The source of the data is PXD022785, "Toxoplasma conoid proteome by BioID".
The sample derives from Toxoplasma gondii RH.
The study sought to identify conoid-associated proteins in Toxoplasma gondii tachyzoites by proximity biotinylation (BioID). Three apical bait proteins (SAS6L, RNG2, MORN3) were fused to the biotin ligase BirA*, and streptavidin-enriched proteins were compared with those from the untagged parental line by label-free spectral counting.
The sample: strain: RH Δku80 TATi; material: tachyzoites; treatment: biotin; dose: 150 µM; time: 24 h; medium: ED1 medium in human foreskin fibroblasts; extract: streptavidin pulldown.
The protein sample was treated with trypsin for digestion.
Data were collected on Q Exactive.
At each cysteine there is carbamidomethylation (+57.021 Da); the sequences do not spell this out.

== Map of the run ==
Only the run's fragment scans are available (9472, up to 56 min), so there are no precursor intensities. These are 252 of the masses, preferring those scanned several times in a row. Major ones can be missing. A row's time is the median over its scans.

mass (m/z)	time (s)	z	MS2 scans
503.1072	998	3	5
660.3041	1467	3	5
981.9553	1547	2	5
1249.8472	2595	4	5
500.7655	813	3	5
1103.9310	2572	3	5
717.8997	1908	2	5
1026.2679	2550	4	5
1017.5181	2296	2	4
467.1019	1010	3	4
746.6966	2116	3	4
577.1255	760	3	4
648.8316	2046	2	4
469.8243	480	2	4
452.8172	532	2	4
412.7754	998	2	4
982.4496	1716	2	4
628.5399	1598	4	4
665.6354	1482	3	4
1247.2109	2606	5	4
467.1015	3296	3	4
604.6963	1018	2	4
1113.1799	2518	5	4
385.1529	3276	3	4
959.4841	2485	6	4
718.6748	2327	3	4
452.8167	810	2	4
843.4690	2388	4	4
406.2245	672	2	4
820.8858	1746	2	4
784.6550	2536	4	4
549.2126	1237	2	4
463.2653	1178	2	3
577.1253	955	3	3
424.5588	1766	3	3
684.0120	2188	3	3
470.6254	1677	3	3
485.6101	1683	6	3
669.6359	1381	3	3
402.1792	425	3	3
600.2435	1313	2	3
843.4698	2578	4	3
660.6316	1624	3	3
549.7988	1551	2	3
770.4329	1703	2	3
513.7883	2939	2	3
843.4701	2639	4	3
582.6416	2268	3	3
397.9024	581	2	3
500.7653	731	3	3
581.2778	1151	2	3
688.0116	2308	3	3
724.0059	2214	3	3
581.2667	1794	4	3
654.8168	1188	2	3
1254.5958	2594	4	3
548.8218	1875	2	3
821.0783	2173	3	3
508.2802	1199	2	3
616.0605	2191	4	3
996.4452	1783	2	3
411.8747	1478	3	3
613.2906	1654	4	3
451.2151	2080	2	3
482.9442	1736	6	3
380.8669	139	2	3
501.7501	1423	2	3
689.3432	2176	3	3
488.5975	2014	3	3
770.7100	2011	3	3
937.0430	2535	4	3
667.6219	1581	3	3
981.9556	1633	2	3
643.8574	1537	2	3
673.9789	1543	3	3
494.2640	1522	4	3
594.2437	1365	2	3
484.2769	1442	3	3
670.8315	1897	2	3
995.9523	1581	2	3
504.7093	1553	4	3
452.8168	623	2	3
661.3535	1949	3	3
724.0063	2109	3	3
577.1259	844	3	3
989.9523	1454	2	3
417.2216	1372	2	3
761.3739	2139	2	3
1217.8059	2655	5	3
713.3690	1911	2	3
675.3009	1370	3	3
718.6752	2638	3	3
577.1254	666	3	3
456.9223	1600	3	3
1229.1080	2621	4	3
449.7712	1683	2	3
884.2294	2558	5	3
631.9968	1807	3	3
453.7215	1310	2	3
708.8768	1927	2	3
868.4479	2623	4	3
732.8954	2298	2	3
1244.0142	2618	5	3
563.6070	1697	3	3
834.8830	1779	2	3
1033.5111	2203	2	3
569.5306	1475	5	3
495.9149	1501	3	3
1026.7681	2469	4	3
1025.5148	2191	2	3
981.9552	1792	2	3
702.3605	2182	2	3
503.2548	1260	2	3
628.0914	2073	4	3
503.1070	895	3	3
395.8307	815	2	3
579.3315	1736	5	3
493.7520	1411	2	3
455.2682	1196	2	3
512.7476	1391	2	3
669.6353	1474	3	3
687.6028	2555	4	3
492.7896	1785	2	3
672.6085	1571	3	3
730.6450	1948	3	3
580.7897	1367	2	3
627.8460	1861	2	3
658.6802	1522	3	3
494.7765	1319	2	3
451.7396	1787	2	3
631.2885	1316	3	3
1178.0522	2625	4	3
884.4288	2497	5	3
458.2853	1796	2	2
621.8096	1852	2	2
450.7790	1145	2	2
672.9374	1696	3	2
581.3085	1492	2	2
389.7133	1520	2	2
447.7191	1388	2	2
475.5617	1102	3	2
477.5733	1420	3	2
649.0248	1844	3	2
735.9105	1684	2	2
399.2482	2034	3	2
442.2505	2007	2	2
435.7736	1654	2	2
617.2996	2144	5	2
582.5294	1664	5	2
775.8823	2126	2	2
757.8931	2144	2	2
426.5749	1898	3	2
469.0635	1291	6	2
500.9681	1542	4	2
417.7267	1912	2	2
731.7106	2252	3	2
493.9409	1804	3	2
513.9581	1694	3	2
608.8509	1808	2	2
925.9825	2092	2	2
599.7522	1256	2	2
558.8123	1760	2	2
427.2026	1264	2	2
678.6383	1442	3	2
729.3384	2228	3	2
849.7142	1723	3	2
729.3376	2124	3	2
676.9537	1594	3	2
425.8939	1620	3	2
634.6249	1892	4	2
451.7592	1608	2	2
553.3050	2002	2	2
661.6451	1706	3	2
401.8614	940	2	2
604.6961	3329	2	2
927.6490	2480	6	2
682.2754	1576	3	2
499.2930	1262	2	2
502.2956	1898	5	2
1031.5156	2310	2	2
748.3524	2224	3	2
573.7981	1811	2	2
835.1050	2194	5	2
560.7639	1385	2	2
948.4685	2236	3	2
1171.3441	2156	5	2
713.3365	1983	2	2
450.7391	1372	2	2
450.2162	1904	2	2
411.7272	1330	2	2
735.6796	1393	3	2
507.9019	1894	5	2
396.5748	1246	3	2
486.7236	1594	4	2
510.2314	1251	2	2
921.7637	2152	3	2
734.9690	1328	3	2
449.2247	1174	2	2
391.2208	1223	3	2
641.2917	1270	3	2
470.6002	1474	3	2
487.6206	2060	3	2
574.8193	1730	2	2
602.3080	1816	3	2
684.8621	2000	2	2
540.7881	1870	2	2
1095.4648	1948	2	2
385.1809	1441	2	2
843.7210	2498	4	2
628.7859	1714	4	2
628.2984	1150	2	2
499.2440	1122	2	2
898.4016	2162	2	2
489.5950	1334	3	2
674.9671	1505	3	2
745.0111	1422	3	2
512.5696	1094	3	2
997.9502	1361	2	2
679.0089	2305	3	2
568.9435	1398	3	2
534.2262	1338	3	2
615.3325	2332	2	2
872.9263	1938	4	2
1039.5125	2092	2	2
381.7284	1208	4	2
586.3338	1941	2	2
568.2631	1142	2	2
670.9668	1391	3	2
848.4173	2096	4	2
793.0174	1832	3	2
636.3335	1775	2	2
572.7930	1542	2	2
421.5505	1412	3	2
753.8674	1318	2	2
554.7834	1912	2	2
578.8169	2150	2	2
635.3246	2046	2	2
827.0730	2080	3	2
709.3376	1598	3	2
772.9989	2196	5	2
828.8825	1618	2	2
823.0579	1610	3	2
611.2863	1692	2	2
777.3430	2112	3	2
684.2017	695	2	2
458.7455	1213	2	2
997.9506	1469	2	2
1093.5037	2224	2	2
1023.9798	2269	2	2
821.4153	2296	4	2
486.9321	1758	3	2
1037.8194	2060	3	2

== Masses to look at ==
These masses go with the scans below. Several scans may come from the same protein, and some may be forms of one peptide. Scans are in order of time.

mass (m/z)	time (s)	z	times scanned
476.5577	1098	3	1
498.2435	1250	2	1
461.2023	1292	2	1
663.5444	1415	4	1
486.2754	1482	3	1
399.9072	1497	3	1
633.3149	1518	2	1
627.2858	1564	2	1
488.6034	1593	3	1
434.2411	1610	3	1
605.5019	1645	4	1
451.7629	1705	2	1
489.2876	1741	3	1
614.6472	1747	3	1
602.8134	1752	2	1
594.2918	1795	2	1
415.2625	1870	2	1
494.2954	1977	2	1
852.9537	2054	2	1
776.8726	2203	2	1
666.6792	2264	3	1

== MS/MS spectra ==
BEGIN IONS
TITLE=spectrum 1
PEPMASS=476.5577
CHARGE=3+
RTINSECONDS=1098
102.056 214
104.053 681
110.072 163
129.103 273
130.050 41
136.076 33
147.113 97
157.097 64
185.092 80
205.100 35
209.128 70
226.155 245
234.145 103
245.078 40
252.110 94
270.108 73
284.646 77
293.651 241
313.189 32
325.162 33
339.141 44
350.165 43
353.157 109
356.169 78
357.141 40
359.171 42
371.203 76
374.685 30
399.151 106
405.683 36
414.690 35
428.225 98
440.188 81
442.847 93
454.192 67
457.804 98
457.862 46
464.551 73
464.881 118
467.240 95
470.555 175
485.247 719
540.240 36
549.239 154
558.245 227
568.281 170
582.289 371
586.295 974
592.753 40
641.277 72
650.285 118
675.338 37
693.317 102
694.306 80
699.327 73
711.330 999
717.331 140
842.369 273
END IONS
ID: KPSPGDEMTGGHSK
Match confidence: confident
Also possible: n/a
Source protein: Putative eukaryotic translation initiation factor 3 subunit 7 (TGRH88_009250, A0A7J6KD95)
Interpreted peaks:
102.056 → E immonium
104.053 → M immonium
110.072 → H immonium
129.103 → y1-H2O+
147.113 → y1+
157.097 → b3++
185.092 → int. PS
209.128 → b2-NH3+
226.155 → b2+
234.145 → y2+
245.078 → int. DE
252.110 → int. GGH
270.108 → int. PGD
284.646 → y6-H2O++
293.651 → y6++
313.189 → b3+
339.141 → int. GGHS
350.165 → y7-H2O++
353.157 → int. TGGH
356.169 → b7++
357.141 → int. SPGD
359.171 → y7++
371.203 → y3+
399.151 → int. PGDE
414.690 → y8-H2O++
428.225 → y4+
454.192 → int. PSPGD
467.240 → y5-H2O+
470.555 → precursor-H2O+++
485.247 → y5+
549.239 → y11-H2O++
558.245 → y11++
568.281 → y6-H2O+
582.289 → b6+
586.295 → y6+
592.753 → y12-H2O++
641.277 → b13++
650.285 → y13++
693.317 → b7-H2O+
694.306 → b7-NH3+
699.327 → y7-H2O+
711.330 → b7+
717.331 → y7+
842.369 → b8+

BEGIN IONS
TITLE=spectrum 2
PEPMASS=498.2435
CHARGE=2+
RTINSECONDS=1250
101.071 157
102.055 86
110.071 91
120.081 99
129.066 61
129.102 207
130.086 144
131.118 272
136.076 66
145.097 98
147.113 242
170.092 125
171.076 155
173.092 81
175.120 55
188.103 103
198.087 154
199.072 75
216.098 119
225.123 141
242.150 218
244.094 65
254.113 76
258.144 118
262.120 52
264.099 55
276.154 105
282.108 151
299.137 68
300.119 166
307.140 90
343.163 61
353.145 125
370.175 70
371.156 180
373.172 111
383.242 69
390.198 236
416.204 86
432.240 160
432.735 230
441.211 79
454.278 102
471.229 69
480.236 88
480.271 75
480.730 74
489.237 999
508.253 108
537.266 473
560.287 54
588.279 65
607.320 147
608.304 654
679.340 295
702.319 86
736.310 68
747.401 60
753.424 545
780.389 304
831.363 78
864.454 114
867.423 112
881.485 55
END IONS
ID: QSTAAFNEK
Match confidence: confident
Also possible: n/a
Source protein: Putative eukaryotic translation initiation factor 3 subunit 7 (TGRH88_009250, A0A7J6KD95)
Interpreted peaks:
101.071 → a1+
102.055 → E immonium
120.081 → F immonium
129.102 → y1-H2O+
130.086 → y1-NH3+
145.097 → int. TA-CO
147.113 → y1+
173.092 → int. TA
188.103 → a2+
198.087 → b2-H2O+
199.072 → b2-NH3+
216.098 → b2+
244.094 → int. NE
258.144 → y2-H2O+
262.120 → int. FN
276.154 → y2+
299.137 → b3-H2O+
300.119 → b3-NH3+
370.175 → b4-H2O+
371.156 → b4-NH3+
373.172 → y3-NH3+
390.198 → y3+
441.211 → b5-H2O+
489.237 → precursor-H2O++
537.266 → y4+
588.279 → b6-H2O+
608.304 → y5+
679.340 → y6+
702.319 → b7-H2O+
780.389 → y7+
831.363 → b8-H2O+
867.423 → y8+

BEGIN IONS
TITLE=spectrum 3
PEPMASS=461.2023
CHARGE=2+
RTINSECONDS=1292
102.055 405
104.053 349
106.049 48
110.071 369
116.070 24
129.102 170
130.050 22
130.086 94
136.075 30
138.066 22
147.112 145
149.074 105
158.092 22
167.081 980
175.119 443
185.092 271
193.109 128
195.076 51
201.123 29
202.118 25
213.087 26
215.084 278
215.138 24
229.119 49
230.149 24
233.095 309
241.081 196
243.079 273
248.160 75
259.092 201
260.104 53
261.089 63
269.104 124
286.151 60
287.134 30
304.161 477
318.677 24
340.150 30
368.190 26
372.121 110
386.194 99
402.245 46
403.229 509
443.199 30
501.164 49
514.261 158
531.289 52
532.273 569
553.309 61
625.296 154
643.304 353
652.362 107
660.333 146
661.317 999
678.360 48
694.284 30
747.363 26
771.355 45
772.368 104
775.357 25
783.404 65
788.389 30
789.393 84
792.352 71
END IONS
ID: EMEEVER
Match confidence: confident
Also possible: n/a
Source protein: Mitochondrial processing peptidase (BN1205_061100, A0A0F7V839)
Interpreted peaks:
102.055 → a1+
104.053 → M immonium
158.092 → y1-NH3+
175.119 → y1+
201.123 → int. EV-CO
229.119 → int. EV
233.095 → a2+
241.081 → int. EE-H2O
243.079 → b2-H2O+
259.092 → int. EE
261.089 → b2+
286.151 → y2-H2O+
287.134 → y2-NH3+
304.161 → y2+
372.121 → b3-H2O+
403.229 → y3+
501.164 → b4-H2O+
514.261 → y4-H2O+
532.273 → y4+
643.304 → y5-H2O+
661.317 → y5+
792.352 → y6+

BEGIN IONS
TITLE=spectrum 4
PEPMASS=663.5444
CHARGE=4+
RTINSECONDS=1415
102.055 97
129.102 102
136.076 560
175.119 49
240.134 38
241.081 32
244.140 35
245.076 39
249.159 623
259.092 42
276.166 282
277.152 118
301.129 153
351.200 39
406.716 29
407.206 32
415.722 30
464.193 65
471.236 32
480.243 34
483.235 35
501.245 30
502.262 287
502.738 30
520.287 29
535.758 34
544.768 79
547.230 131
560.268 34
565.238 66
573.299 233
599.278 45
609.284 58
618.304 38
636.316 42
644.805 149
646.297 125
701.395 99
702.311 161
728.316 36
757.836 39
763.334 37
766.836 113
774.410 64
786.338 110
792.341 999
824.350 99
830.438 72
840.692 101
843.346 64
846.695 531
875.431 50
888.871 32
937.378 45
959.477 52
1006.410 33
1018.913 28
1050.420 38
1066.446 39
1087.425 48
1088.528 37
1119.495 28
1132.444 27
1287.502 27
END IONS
ID: LYSRPEEEDEDAEEEEKAPETR
Match confidence: confident
Also possible: n/a
Source protein: Putative eukaryotic translation initiation factor 3 subunit 7 (TGRH88_009250, A0A7J6KD95)
Interpreted peaks:
102.055 → E immonium
136.076 → Y immonium
175.119 → y1+
241.081 → int. EE-H2O
244.140 → int. SR
245.076 → int. ED
249.159 → a2+
259.092 → int. EE
276.166 → y2+
277.152 → b2+
351.200 → y6++
406.716 → y7-H2O++
407.206 → y7-NH3++
415.722 → y7++
471.236 → y8-H2O++
480.243 → y8++
502.262 → y4+
502.738 → b8++
520.287 → b4+
535.758 → y9-H2O++
544.768 → y9++
573.299 → y5+
609.284 → y10++
644.805 → y11++
701.395 → y6+
702.311 → y12++
757.836 → y13-H2O++
763.334 → y19+++
766.836 → y13++
792.341 → y20+++
824.350 → y14++
830.438 → y7+
846.695 → y21+++
875.431 → b7+
888.871 → y15++
959.477 → y8+
1066.446 → y18++
1088.528 → y9+
1119.495 → b9+

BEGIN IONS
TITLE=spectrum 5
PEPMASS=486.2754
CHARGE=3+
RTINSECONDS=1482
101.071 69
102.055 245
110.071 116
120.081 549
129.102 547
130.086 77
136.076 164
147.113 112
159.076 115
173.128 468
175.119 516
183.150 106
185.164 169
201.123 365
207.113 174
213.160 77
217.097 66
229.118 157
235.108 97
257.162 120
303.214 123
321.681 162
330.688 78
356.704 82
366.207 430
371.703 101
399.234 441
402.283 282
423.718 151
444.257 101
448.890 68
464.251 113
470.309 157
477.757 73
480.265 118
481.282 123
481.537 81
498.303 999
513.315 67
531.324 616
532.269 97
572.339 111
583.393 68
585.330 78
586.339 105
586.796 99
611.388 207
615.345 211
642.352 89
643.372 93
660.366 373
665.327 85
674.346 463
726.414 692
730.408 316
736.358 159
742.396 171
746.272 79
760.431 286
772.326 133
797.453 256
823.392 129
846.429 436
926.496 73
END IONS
ID: RLEVIDAEEVKR
Match confidence: confident
Also possible: n/a
Source protein: Mitochondrial processing peptidase (BN1205_061100, A0A0F7V839)
Interpreted peaks:
102.055 → E immonium
175.119 → y1+
185.164 → int. VI-CO
201.123 → int. EV-CO
213.160 → int. VI
229.118 → int. EV
257.162 → y4-H2O++
303.214 → y2+
321.681 → y5-H2O++
330.688 → y5++
366.207 → y6++
399.234 → b3+
402.283 → y3+
423.718 → y7++
470.309 → a4+
480.265 → y8++
481.282 → b4-NH3+
498.303 → b4+
513.315 → y4-H2O+
531.324 → y4+
583.393 → a5+
611.388 → b5+
642.352 → y5-H2O+
660.366 → y5+
726.414 → b6+
797.453 → b7+
846.429 → y7+
926.496 → b8+

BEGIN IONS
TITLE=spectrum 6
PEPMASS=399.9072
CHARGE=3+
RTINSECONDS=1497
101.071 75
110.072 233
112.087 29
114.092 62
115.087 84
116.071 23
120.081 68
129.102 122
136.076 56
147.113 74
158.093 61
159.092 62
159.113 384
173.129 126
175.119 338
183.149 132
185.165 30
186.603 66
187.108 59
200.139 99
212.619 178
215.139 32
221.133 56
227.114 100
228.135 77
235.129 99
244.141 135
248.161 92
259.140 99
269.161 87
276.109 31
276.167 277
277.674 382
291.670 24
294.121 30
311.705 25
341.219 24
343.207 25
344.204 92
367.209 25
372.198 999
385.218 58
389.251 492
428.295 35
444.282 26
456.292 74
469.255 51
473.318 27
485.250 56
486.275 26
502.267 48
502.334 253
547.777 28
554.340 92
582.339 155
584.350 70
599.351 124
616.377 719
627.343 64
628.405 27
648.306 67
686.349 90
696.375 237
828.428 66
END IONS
ID: SRQPINIITR
Match confidence: confident
Also possible: n/a
Source protein: Putative eukaryotic translation initiation factor 3 subunit 7 (TGRH88_009250, A0A7J6KD95)
Interpreted peaks:
101.071 → Q immonium
112.087 → R-NH3 immonium
158.093 → y1-NH3+
175.119 → y1+
186.603 → b3++
200.139 → int. IN-CO
215.139 → int. IT
227.114 → b2-NH3+
228.135 → int. IN
235.129 → b4++
244.141 → b2+
259.140 → y2-NH3+
276.167 → y2+
291.670 → b5++
341.219 → int. INI
344.204 → a3+
372.198 → b3+
389.251 → y3+
469.255 → b4+
502.334 → y4+
554.340 → a5+
582.339 → b5+
599.351 → y5-NH3+
616.377 → y5+
696.375 → b6+

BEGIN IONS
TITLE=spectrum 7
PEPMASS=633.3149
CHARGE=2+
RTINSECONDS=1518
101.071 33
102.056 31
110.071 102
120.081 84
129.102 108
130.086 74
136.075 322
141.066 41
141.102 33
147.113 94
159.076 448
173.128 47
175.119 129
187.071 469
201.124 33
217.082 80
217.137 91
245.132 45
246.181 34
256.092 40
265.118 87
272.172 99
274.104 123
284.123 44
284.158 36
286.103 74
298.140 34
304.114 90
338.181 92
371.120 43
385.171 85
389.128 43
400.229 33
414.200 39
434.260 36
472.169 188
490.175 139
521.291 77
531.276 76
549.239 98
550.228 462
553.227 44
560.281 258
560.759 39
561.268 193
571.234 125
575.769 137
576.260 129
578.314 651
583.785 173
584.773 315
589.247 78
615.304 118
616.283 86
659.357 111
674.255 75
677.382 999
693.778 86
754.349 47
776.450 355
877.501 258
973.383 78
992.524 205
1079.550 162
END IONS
ID: DASDTVVGSSTVK
Match confidence: confident
Also possible: n/a
Source protein: Inorganic phosphate transporter PT2 (PT2, A0A125YY03)
Interpreted peaks:
129.102 → y1-H2O+
130.086 → y1-NH3+
147.113 → y1+
159.076 → a2+
173.128 → int. TV-CO
187.071 → b2+
201.124 → int. TV
217.082 → int. DT
246.181 → y2+
256.092 → b3-H2O+
274.104 → b3+
286.103 → int. SDT-H2O
304.114 → int. SDT
371.120 → b4-H2O+
389.128 → b4+
434.260 → y4+
472.169 → b5-H2O+
490.175 → b5+
521.291 → y5+
531.276 → y11-H2O++
571.234 → b6-H2O+
578.314 → y6+
589.247 → b6+
677.382 → y7+
776.450 → y8+
877.501 → y9+
992.524 → y10+
1079.550 → y11+

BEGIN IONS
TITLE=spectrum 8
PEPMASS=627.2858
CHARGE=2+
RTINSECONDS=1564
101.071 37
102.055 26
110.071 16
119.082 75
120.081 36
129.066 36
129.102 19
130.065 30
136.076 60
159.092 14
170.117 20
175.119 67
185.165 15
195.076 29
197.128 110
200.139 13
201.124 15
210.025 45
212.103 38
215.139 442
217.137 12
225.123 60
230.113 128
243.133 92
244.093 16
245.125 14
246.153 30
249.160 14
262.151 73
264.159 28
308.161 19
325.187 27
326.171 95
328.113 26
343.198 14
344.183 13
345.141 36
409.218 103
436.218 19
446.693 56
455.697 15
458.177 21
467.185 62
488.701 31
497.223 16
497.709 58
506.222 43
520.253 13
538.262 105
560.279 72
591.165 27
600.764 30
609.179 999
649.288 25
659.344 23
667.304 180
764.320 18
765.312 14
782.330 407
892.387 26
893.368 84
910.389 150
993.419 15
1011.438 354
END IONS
ID: EITQDEEFSR
Match confidence: confident
Also possible: n/a
Source protein: Acetyil CoA acetyltransferase/thiolase,putative (BN1205_042320, B9Q2W7)
Interpreted peaks:
101.071 → Q immonium
102.055 → a1+
120.081 → F immonium
175.119 → y1+
212.103 → int. TQ-H2O
215.139 → a2+
225.123 → b2-H2O+
230.113 → int. TQ
243.133 → b2+
244.093 → int. QD
245.125 → y2-NH3+
262.151 → y2+
325.187 → int. ITQ-H2O
326.171 → b3-H2O+
343.198 → int. ITQ
344.183 → b3+
345.141 → int. TQD
409.218 → y3+
446.693 → y7-H2O++
455.697 → y7++
497.709 → y8-NH3++
506.222 → y8++
520.253 → y4-H2O+
538.262 → y4+
649.288 → y5-H2O+
667.304 → y5+
764.320 → y6-H2O+
782.330 → y6+
892.387 → y7-H2O+
893.368 → y7-NH3+
910.389 → y7+
993.419 → y8-H2O+
1011.438 → y8+

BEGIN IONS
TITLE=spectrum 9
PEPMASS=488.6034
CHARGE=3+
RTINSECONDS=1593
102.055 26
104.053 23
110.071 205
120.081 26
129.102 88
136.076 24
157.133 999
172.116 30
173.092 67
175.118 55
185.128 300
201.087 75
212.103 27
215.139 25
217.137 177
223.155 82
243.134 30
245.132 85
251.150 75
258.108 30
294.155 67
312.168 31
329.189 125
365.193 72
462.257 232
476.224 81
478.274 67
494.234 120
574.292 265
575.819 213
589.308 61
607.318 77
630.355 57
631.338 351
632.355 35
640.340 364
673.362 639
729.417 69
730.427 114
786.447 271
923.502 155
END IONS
ID: ALEAGVHIVSGTPGR
Match confidence: confident
Also possible: n/a
Source protein: RNA helicase (BN1205_077710, B9PLI2)
Interpreted peaks:
102.055 → E immonium
110.071 → H immonium
157.133 → a2+
173.092 → int. EA-CO
175.118 → y1+
185.128 → b2+
201.087 → int. EA
215.139 → int. LE-CO
223.155 → int. HI-CO
243.134 → int. LE
251.150 → int. HI
258.108 → int. EAG
294.155 → int. GVH
312.168 → y3-NH3+
329.189 → y3+
365.193 → int. AGVH
462.257 → y9++
574.292 → y6+
575.819 → y12++
631.338 → y13-H2O++
640.340 → y13++
673.362 → y7+
786.447 → y8+
923.502 → y9+

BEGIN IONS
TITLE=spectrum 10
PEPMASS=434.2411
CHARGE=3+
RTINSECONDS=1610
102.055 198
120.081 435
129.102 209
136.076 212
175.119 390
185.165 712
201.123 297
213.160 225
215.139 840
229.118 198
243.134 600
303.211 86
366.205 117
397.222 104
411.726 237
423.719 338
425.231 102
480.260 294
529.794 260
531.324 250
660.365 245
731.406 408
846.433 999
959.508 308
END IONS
Compared with scan 5, this peptide measures about 156.10 Da lighter. Shared peaks include scan 5's y1+, y2+, y4+, y5+, y6++, y7+, y7++ and y8++. Shifted by that mass: that scan's b3+ to 243.134 (b2+ here).
ID: LEVIDAEEVKR
Match confidence: confident
Also possible: n/a
Source protein: Mitochondrial processing peptidase (BN1205_061100, A0A0F7V839)
Interpreted peaks:
102.055 → E immonium
175.119 → y1+
185.165 → int. VI-CO
201.123 → int. EV-CO
213.160 → int. VI
215.139 → a2+
229.118 → int. EV
243.134 → b2+
303.211 → y2+
366.205 → y6++
423.719 → y7++
480.260 → y8++
529.794 → y9++
531.324 → y4+
660.365 → y5+
731.406 → y6+
846.433 → y7+
959.508 → y8+

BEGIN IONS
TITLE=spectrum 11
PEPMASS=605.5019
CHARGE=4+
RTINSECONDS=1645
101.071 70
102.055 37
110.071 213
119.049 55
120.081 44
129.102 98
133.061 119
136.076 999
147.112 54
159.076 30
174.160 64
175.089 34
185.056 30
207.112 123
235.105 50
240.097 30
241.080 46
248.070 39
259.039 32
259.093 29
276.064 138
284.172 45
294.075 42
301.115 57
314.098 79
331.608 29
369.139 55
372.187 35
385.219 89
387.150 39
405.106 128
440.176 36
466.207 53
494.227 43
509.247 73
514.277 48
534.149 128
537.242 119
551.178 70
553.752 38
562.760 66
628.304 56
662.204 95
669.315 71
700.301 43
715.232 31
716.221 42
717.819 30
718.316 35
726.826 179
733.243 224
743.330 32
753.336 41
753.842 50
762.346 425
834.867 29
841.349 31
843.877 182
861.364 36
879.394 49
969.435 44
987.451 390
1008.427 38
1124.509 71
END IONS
ID: DCEEQAYADNVHPFDQDTHK
Match confidence: confident
Also possible: n/a
Source protein: Cathepsin B (BN1205_002170, B6KHH7)
Interpreted peaks:
101.071 → Q immonium
102.055 → E immonium
110.071 → H immonium
120.081 → F immonium
129.102 → y1-H2O+
136.076 → Y immonium
147.112 → y1+
207.112 → int. AY-CO
235.105 → int. AY
241.080 → int. EE-H2O
248.070 → a2+
259.093 → int. EE
276.064 → b2+
284.172 → y2+
301.115 → int. ADN
369.139 → int. EEQ-H2O
385.219 → y3+
387.150 → int. EEQ
405.106 → b3+
466.207 → int. DNVH
494.227 → y8++
534.149 → b4+
553.752 → y9-H2O++
562.760 → y9++
628.304 → y5+
662.204 → b5+
669.315 → y11++
715.232 → b6-H2O+
716.221 → b6-NH3+
717.819 → y12-H2O++
718.316 → y12-NH3++
726.826 → y12++
733.243 → b6+
743.330 → y6+
753.336 → y13-H2O++
753.842 → y13-H2O++ 13C
762.346 → y13++
834.867 → y14-H2O++
843.877 → y14++
879.394 → y15++
969.435 → y8-H2O+
987.451 → y8+
1124.509 → y9+

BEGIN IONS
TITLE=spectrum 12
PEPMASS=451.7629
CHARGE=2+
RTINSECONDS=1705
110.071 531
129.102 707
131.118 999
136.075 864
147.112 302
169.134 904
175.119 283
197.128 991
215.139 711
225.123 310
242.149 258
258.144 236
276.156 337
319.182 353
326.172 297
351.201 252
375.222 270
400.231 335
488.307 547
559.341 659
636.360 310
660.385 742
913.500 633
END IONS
ID: ELTALVEK
Match confidence: confident
Also possible: n/a
Source protein: Mitochondrial processing peptidase (BN1205_061100, A0A0F7V839)
Interpreted peaks:
129.102 → y1-H2O+
147.112 → y1+
215.139 → a2+
225.123 → b2-H2O+
258.144 → y2-H2O+
276.156 → y2+
326.172 → b3-H2O+
375.222 → y3+
488.307 → y4+
559.341 → y5+
660.385 → y6+

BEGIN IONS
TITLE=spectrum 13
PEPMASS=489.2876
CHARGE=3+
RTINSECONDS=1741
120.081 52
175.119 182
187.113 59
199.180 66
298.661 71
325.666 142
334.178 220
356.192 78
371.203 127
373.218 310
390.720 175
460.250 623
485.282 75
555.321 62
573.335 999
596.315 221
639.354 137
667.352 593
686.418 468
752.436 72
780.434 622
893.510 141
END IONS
ID: VRDPQALILSPTR
Match confidence: confident
Also possible: n/a
Source protein: RNA helicase (BN1205_077710, B9PLI2)
Interpreted peaks:
120.081 → b2-NH3++
175.119 → y1+
187.113 → y3++
298.661 → b5++
325.666 → b6-NH3++
334.178 → b6++
356.192 → y3-NH3+
371.203 → b3+
373.218 → y3+
390.720 → b7++
460.250 → y4+
555.321 → y5-H2O+
573.335 → y5+
596.315 → b5+
639.354 → a6+
667.352 → b6+
686.418 → y6+
752.436 → a7+
780.434 → b7+
893.510 → b8+

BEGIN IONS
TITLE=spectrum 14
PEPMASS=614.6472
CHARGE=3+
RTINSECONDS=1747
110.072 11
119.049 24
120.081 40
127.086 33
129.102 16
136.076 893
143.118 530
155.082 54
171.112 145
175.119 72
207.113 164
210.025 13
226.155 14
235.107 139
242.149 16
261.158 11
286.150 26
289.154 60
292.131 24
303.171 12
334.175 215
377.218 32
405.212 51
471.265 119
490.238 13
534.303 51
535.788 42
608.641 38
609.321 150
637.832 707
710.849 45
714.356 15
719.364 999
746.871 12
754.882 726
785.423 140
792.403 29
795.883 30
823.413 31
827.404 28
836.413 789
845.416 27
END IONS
ID: GIYAYGFERPSAVQQR
Match confidence: confident
Also possible: n/a
Source protein: RNA helicase (BN1205_077710, B9PLI2)
Interpreted peaks:
120.081 → F immonium
136.076 → Y immonium
143.118 → a2+
171.112 → b2+
175.119 → y1+
207.113 → int. YA-CO
235.107 → int. YA
286.150 → y2-NH3+
292.131 → int. AYG
334.175 → b3+
377.218 → a4+
405.212 → b4+
471.265 → y8++
490.238 → int. GFER
535.788 → y9++
608.641 → precursor-H2O+++
609.321 → y10++
637.832 → y11++
710.849 → y12-NH3++
719.364 → y12++
754.882 → y13++
785.423 → y7+
827.404 → y14-H2O++
836.413 → y14++

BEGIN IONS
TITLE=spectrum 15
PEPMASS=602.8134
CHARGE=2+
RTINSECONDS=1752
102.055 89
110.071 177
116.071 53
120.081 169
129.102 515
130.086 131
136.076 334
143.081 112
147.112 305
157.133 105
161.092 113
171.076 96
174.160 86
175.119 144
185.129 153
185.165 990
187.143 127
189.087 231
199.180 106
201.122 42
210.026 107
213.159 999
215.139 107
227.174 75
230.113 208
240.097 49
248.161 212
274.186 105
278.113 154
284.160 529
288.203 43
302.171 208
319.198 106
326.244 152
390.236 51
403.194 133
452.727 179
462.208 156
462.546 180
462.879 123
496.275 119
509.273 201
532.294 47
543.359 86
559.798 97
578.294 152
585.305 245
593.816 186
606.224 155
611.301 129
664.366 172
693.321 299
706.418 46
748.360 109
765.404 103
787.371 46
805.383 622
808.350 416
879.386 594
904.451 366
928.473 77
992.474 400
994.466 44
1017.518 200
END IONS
ID: no reliable match

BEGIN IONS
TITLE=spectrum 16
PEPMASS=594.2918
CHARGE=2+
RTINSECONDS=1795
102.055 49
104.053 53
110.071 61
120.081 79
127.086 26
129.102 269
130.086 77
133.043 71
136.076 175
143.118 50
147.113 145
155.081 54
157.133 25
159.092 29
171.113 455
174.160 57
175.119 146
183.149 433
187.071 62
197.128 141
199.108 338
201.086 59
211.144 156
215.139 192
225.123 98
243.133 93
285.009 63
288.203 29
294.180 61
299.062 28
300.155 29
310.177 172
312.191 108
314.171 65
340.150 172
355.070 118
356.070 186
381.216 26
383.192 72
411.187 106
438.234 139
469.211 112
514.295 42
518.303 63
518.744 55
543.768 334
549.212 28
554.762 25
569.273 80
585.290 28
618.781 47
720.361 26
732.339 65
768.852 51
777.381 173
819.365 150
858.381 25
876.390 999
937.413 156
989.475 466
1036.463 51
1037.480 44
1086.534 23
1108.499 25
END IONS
ID: TPIGSYMGAYK
Match confidence: confident
Also possible: n/a
Source protein: Acetyil CoA acetyltransferase/thiolase,putative (BN1205_042320, B9Q2W7)
Interpreted peaks:
104.053 → M immonium
129.102 → y1-H2O+
130.086 → y1-NH3+
136.076 → Y immonium
147.113 → y1+
171.113 → a2+
183.149 → int. PI-CO
199.108 → b2+
211.144 → int. PI
294.180 → b3-H2O+
310.177 → y2+
312.191 → b3+
381.216 → y3+
438.234 → y4+
543.768 → y10++
569.273 → y5+
585.290 → precursor-H2O++
732.339 → y6+
819.365 → y7+
858.381 → y8-H2O+
876.390 → y8+
989.475 → y9+
1086.534 → y10+

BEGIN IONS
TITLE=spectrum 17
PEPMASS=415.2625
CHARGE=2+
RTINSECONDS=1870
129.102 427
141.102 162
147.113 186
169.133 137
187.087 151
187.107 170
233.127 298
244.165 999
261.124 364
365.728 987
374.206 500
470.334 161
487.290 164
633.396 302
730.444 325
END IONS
ID: VPYLLPK
Match confidence: confident
Also possible: n/a
Source protein: Acetyil CoA acetyltransferase/thiolase,putative (BN1205_042320, B9Q2W7)
Interpreted peaks:
129.102 → y1-H2O+
147.113 → y1+
169.133 → a2+
233.127 → int. PY-CO
244.165 → y2+
261.124 → int. PY
365.728 → y6++
374.206 → int. PYL
470.334 → y4+
487.290 → int. PYLL
633.396 → y5+
730.444 → y6+

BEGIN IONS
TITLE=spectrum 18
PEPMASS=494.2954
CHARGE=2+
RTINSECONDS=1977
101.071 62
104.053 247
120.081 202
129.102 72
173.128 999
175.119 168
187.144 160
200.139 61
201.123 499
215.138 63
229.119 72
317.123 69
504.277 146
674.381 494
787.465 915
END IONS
ID: TVLGLEISR
Match confidence: confident
Also possible: n/a
Source protein: Acetyil CoA acetyltransferase/thiolase,putative (BN1205_042320, B9Q2W7)
Interpreted peaks:
173.128 → a2+
175.119 → y1+
201.123 → b2+
504.277 → y4+
674.381 → y6+
787.465 → y7+

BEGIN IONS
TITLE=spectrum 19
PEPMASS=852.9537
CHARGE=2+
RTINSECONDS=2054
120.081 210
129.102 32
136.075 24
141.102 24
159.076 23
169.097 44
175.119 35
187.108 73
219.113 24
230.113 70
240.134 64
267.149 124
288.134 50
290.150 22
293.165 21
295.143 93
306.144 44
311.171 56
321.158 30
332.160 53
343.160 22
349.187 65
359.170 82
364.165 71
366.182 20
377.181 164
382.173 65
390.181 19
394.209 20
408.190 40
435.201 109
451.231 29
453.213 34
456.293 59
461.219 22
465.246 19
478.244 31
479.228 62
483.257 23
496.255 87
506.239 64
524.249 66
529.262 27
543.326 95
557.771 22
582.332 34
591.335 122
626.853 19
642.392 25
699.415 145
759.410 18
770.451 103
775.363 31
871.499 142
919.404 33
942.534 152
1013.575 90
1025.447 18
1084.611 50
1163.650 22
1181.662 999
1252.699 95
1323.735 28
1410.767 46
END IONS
ID: FFSAAPAAATAGVSPLAR
Match confidence: confident
Also possible: n/a
Source protein: Mitochondrial processing peptidase (BN1205_061100, A0A0F7V839)
Interpreted peaks:
120.081 → F immonium
141.102 → int. AP-CO
159.076 → int. SA
169.097 → int. AP
175.119 → y1+
187.108 → int. VS
230.113 → int. SAA
240.134 → int. AAP
267.149 → a2+
288.134 → int. FSA-H2O
295.143 → b2+
306.144 → int. FSA
311.171 → int. AAPA
364.165 → b3-H2O+
377.181 → int. FSAA
382.173 → b3+
435.201 → b4-H2O+
453.213 → b4+
456.293 → y4+
483.257 → int. PAAATA
496.255 → a5+
506.239 → b5-H2O+
524.249 → b5+
543.326 → y5+
582.332 → y13-H2O++
591.335 → y13++
626.853 → y14++
642.392 → y6+
699.415 → y7+
770.451 → y8+
871.499 → y9+
942.534 → y10+
1013.575 → y11+
1084.611 → y12+
1163.650 → y13-H2O+
1181.662 → y13+
1252.699 → y14+
1323.735 → y15+
1410.767 → y16+

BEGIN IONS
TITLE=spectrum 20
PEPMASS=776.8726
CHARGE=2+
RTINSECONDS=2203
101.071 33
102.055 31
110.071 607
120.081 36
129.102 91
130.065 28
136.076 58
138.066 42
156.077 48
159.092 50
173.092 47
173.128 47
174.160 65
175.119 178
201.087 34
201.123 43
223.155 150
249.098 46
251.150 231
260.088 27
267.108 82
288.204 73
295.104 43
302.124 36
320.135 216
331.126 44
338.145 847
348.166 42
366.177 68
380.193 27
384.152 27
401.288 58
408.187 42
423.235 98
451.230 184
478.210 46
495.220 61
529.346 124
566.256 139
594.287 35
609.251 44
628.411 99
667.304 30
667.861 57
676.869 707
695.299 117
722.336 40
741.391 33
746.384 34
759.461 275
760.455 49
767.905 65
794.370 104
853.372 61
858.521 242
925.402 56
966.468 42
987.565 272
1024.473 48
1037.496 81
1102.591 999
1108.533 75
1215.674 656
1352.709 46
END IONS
ID: ISDGAAALMLMSEDK selected as M+1
Match confidence: fairly confident
Also possible: n/a
Source protein: Acetyil CoA acetyltransferase/thiolase,putative (BN1205_042320, B9Q2W7)
Interpreted peaks:
102.055 → E immonium
129.102 → y1-H2O+
173.128 → a2+
201.123 → b2+
478.210 → y4+
609.251 → y5+
667.304 → y13-H2O++
722.336 → y6+
853.372 → y7+
966.468 → y8+
1037.496 → y9+
1108.533 → y10+

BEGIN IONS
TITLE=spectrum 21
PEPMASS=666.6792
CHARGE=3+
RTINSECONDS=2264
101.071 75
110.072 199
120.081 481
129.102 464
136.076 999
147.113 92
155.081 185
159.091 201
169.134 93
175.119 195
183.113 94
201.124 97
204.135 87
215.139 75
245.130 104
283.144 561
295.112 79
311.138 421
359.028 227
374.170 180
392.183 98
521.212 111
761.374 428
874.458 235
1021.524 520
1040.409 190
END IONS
ID: none found

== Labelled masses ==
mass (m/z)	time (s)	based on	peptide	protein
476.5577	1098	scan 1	KPSPGDEMTGGHSK	Putative eukaryotic translation initiation factor 3 subunit 7 (A0A7J6KD95)
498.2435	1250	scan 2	QSTAAFNEK	Putative eukaryotic translation initiation factor 3 subunit 7 (A0A7J6KD95)
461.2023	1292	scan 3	EMEEVER	Mitochondrial processing peptidase (A0A0F7V839)
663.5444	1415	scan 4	LYSRPEEEDEDAEEEEKAPETR	Putative eukaryotic translation initiation factor 3 subunit 7 (A0A7J6KD95)
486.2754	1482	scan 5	RLEVIDAEEVKR	Mitochondrial processing peptidase (A0A0F7V839)
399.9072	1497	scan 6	SRQPINIITR	Putative eukaryotic translation initiation factor 3 subunit 7 (A0A7J6KD95)
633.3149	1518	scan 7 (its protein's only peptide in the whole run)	DASDTVVGSSTVK	PT2 (rests on one peptide)
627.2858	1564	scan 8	EITQDEEFSR	Acetyil CoA acetyltransferase/thiolase,putative (B9Q2W7)
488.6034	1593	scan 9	ALEAGVHIVSGTPGR	RNA helicase (B9PLI2)
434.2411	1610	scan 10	LEVIDAEEVKR	Mitochondrial processing peptidase (A0A0F7V839)
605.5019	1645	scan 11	DCEEQAYADNVHPFDQDTHK	Cathepsin B (B6KHH7)
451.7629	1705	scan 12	ELTALVEK	Mitochondrial processing peptidase (A0A0F7V839)
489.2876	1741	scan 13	VRDPQALILSPTR	RNA helicase (B9PLI2)
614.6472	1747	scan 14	GIYAYGFERPSAVQQR	RNA helicase (B9PLI2)
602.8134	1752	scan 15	unknown	-
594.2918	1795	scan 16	TPIGSYMGAYK	Acetyil CoA acetyltransferase/thiolase,putative (B9Q2W7)
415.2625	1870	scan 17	VPYLLPK	Acetyil CoA acetyltransferase/thiolase,putative (B9Q2W7)
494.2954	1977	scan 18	TVLGLEISR	Acetyil CoA acetyltransferase/thiolase,putative (B9Q2W7)
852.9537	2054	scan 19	FFSAAPAAATAGVSPLAR	Mitochondrial processing peptidase (A0A0F7V839)
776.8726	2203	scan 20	ISDGAAALMLMSEDK selected as M+1	Acetyil CoA acetyltransferase/thiolase,putative (B9Q2W7)
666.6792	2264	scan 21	unknown	-

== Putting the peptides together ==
- Scans 1, 2, 4 and 6: 4 peptides of Putative eukaryotic translation initiation factor 3 subunit 7 (TGRH88_009250, A0A7J6KD95). These scans cover residues 500-508, 769-778, 794-807 and 950-971 of its 2203 residues.
- Scans 3, 5, 10, 12 and 19: 5 peptides of Mitochondrial processing peptidase (BN1205_061100, A0A0F7V839). These scans cover residues 36-53, 193-199, 263-270 and 461-472 of its 509 residues.
- Scans 8, 16, 17, 18 and 20: 5 peptides of Acetyil CoA acetyltransferase/thiolase,putative (BN1205_042320, B9Q2W7). These scans cover residues 31-41, 140-146, 184-192, 235-244 and 272-286 of its 413 residues.
- Scans 9, 13 and 14: 3 peptides of RNA helicase (BN1205_077710, B9PLI2). These scans cover residues 36-51, 88-100 and 136-150 of its 395 residues.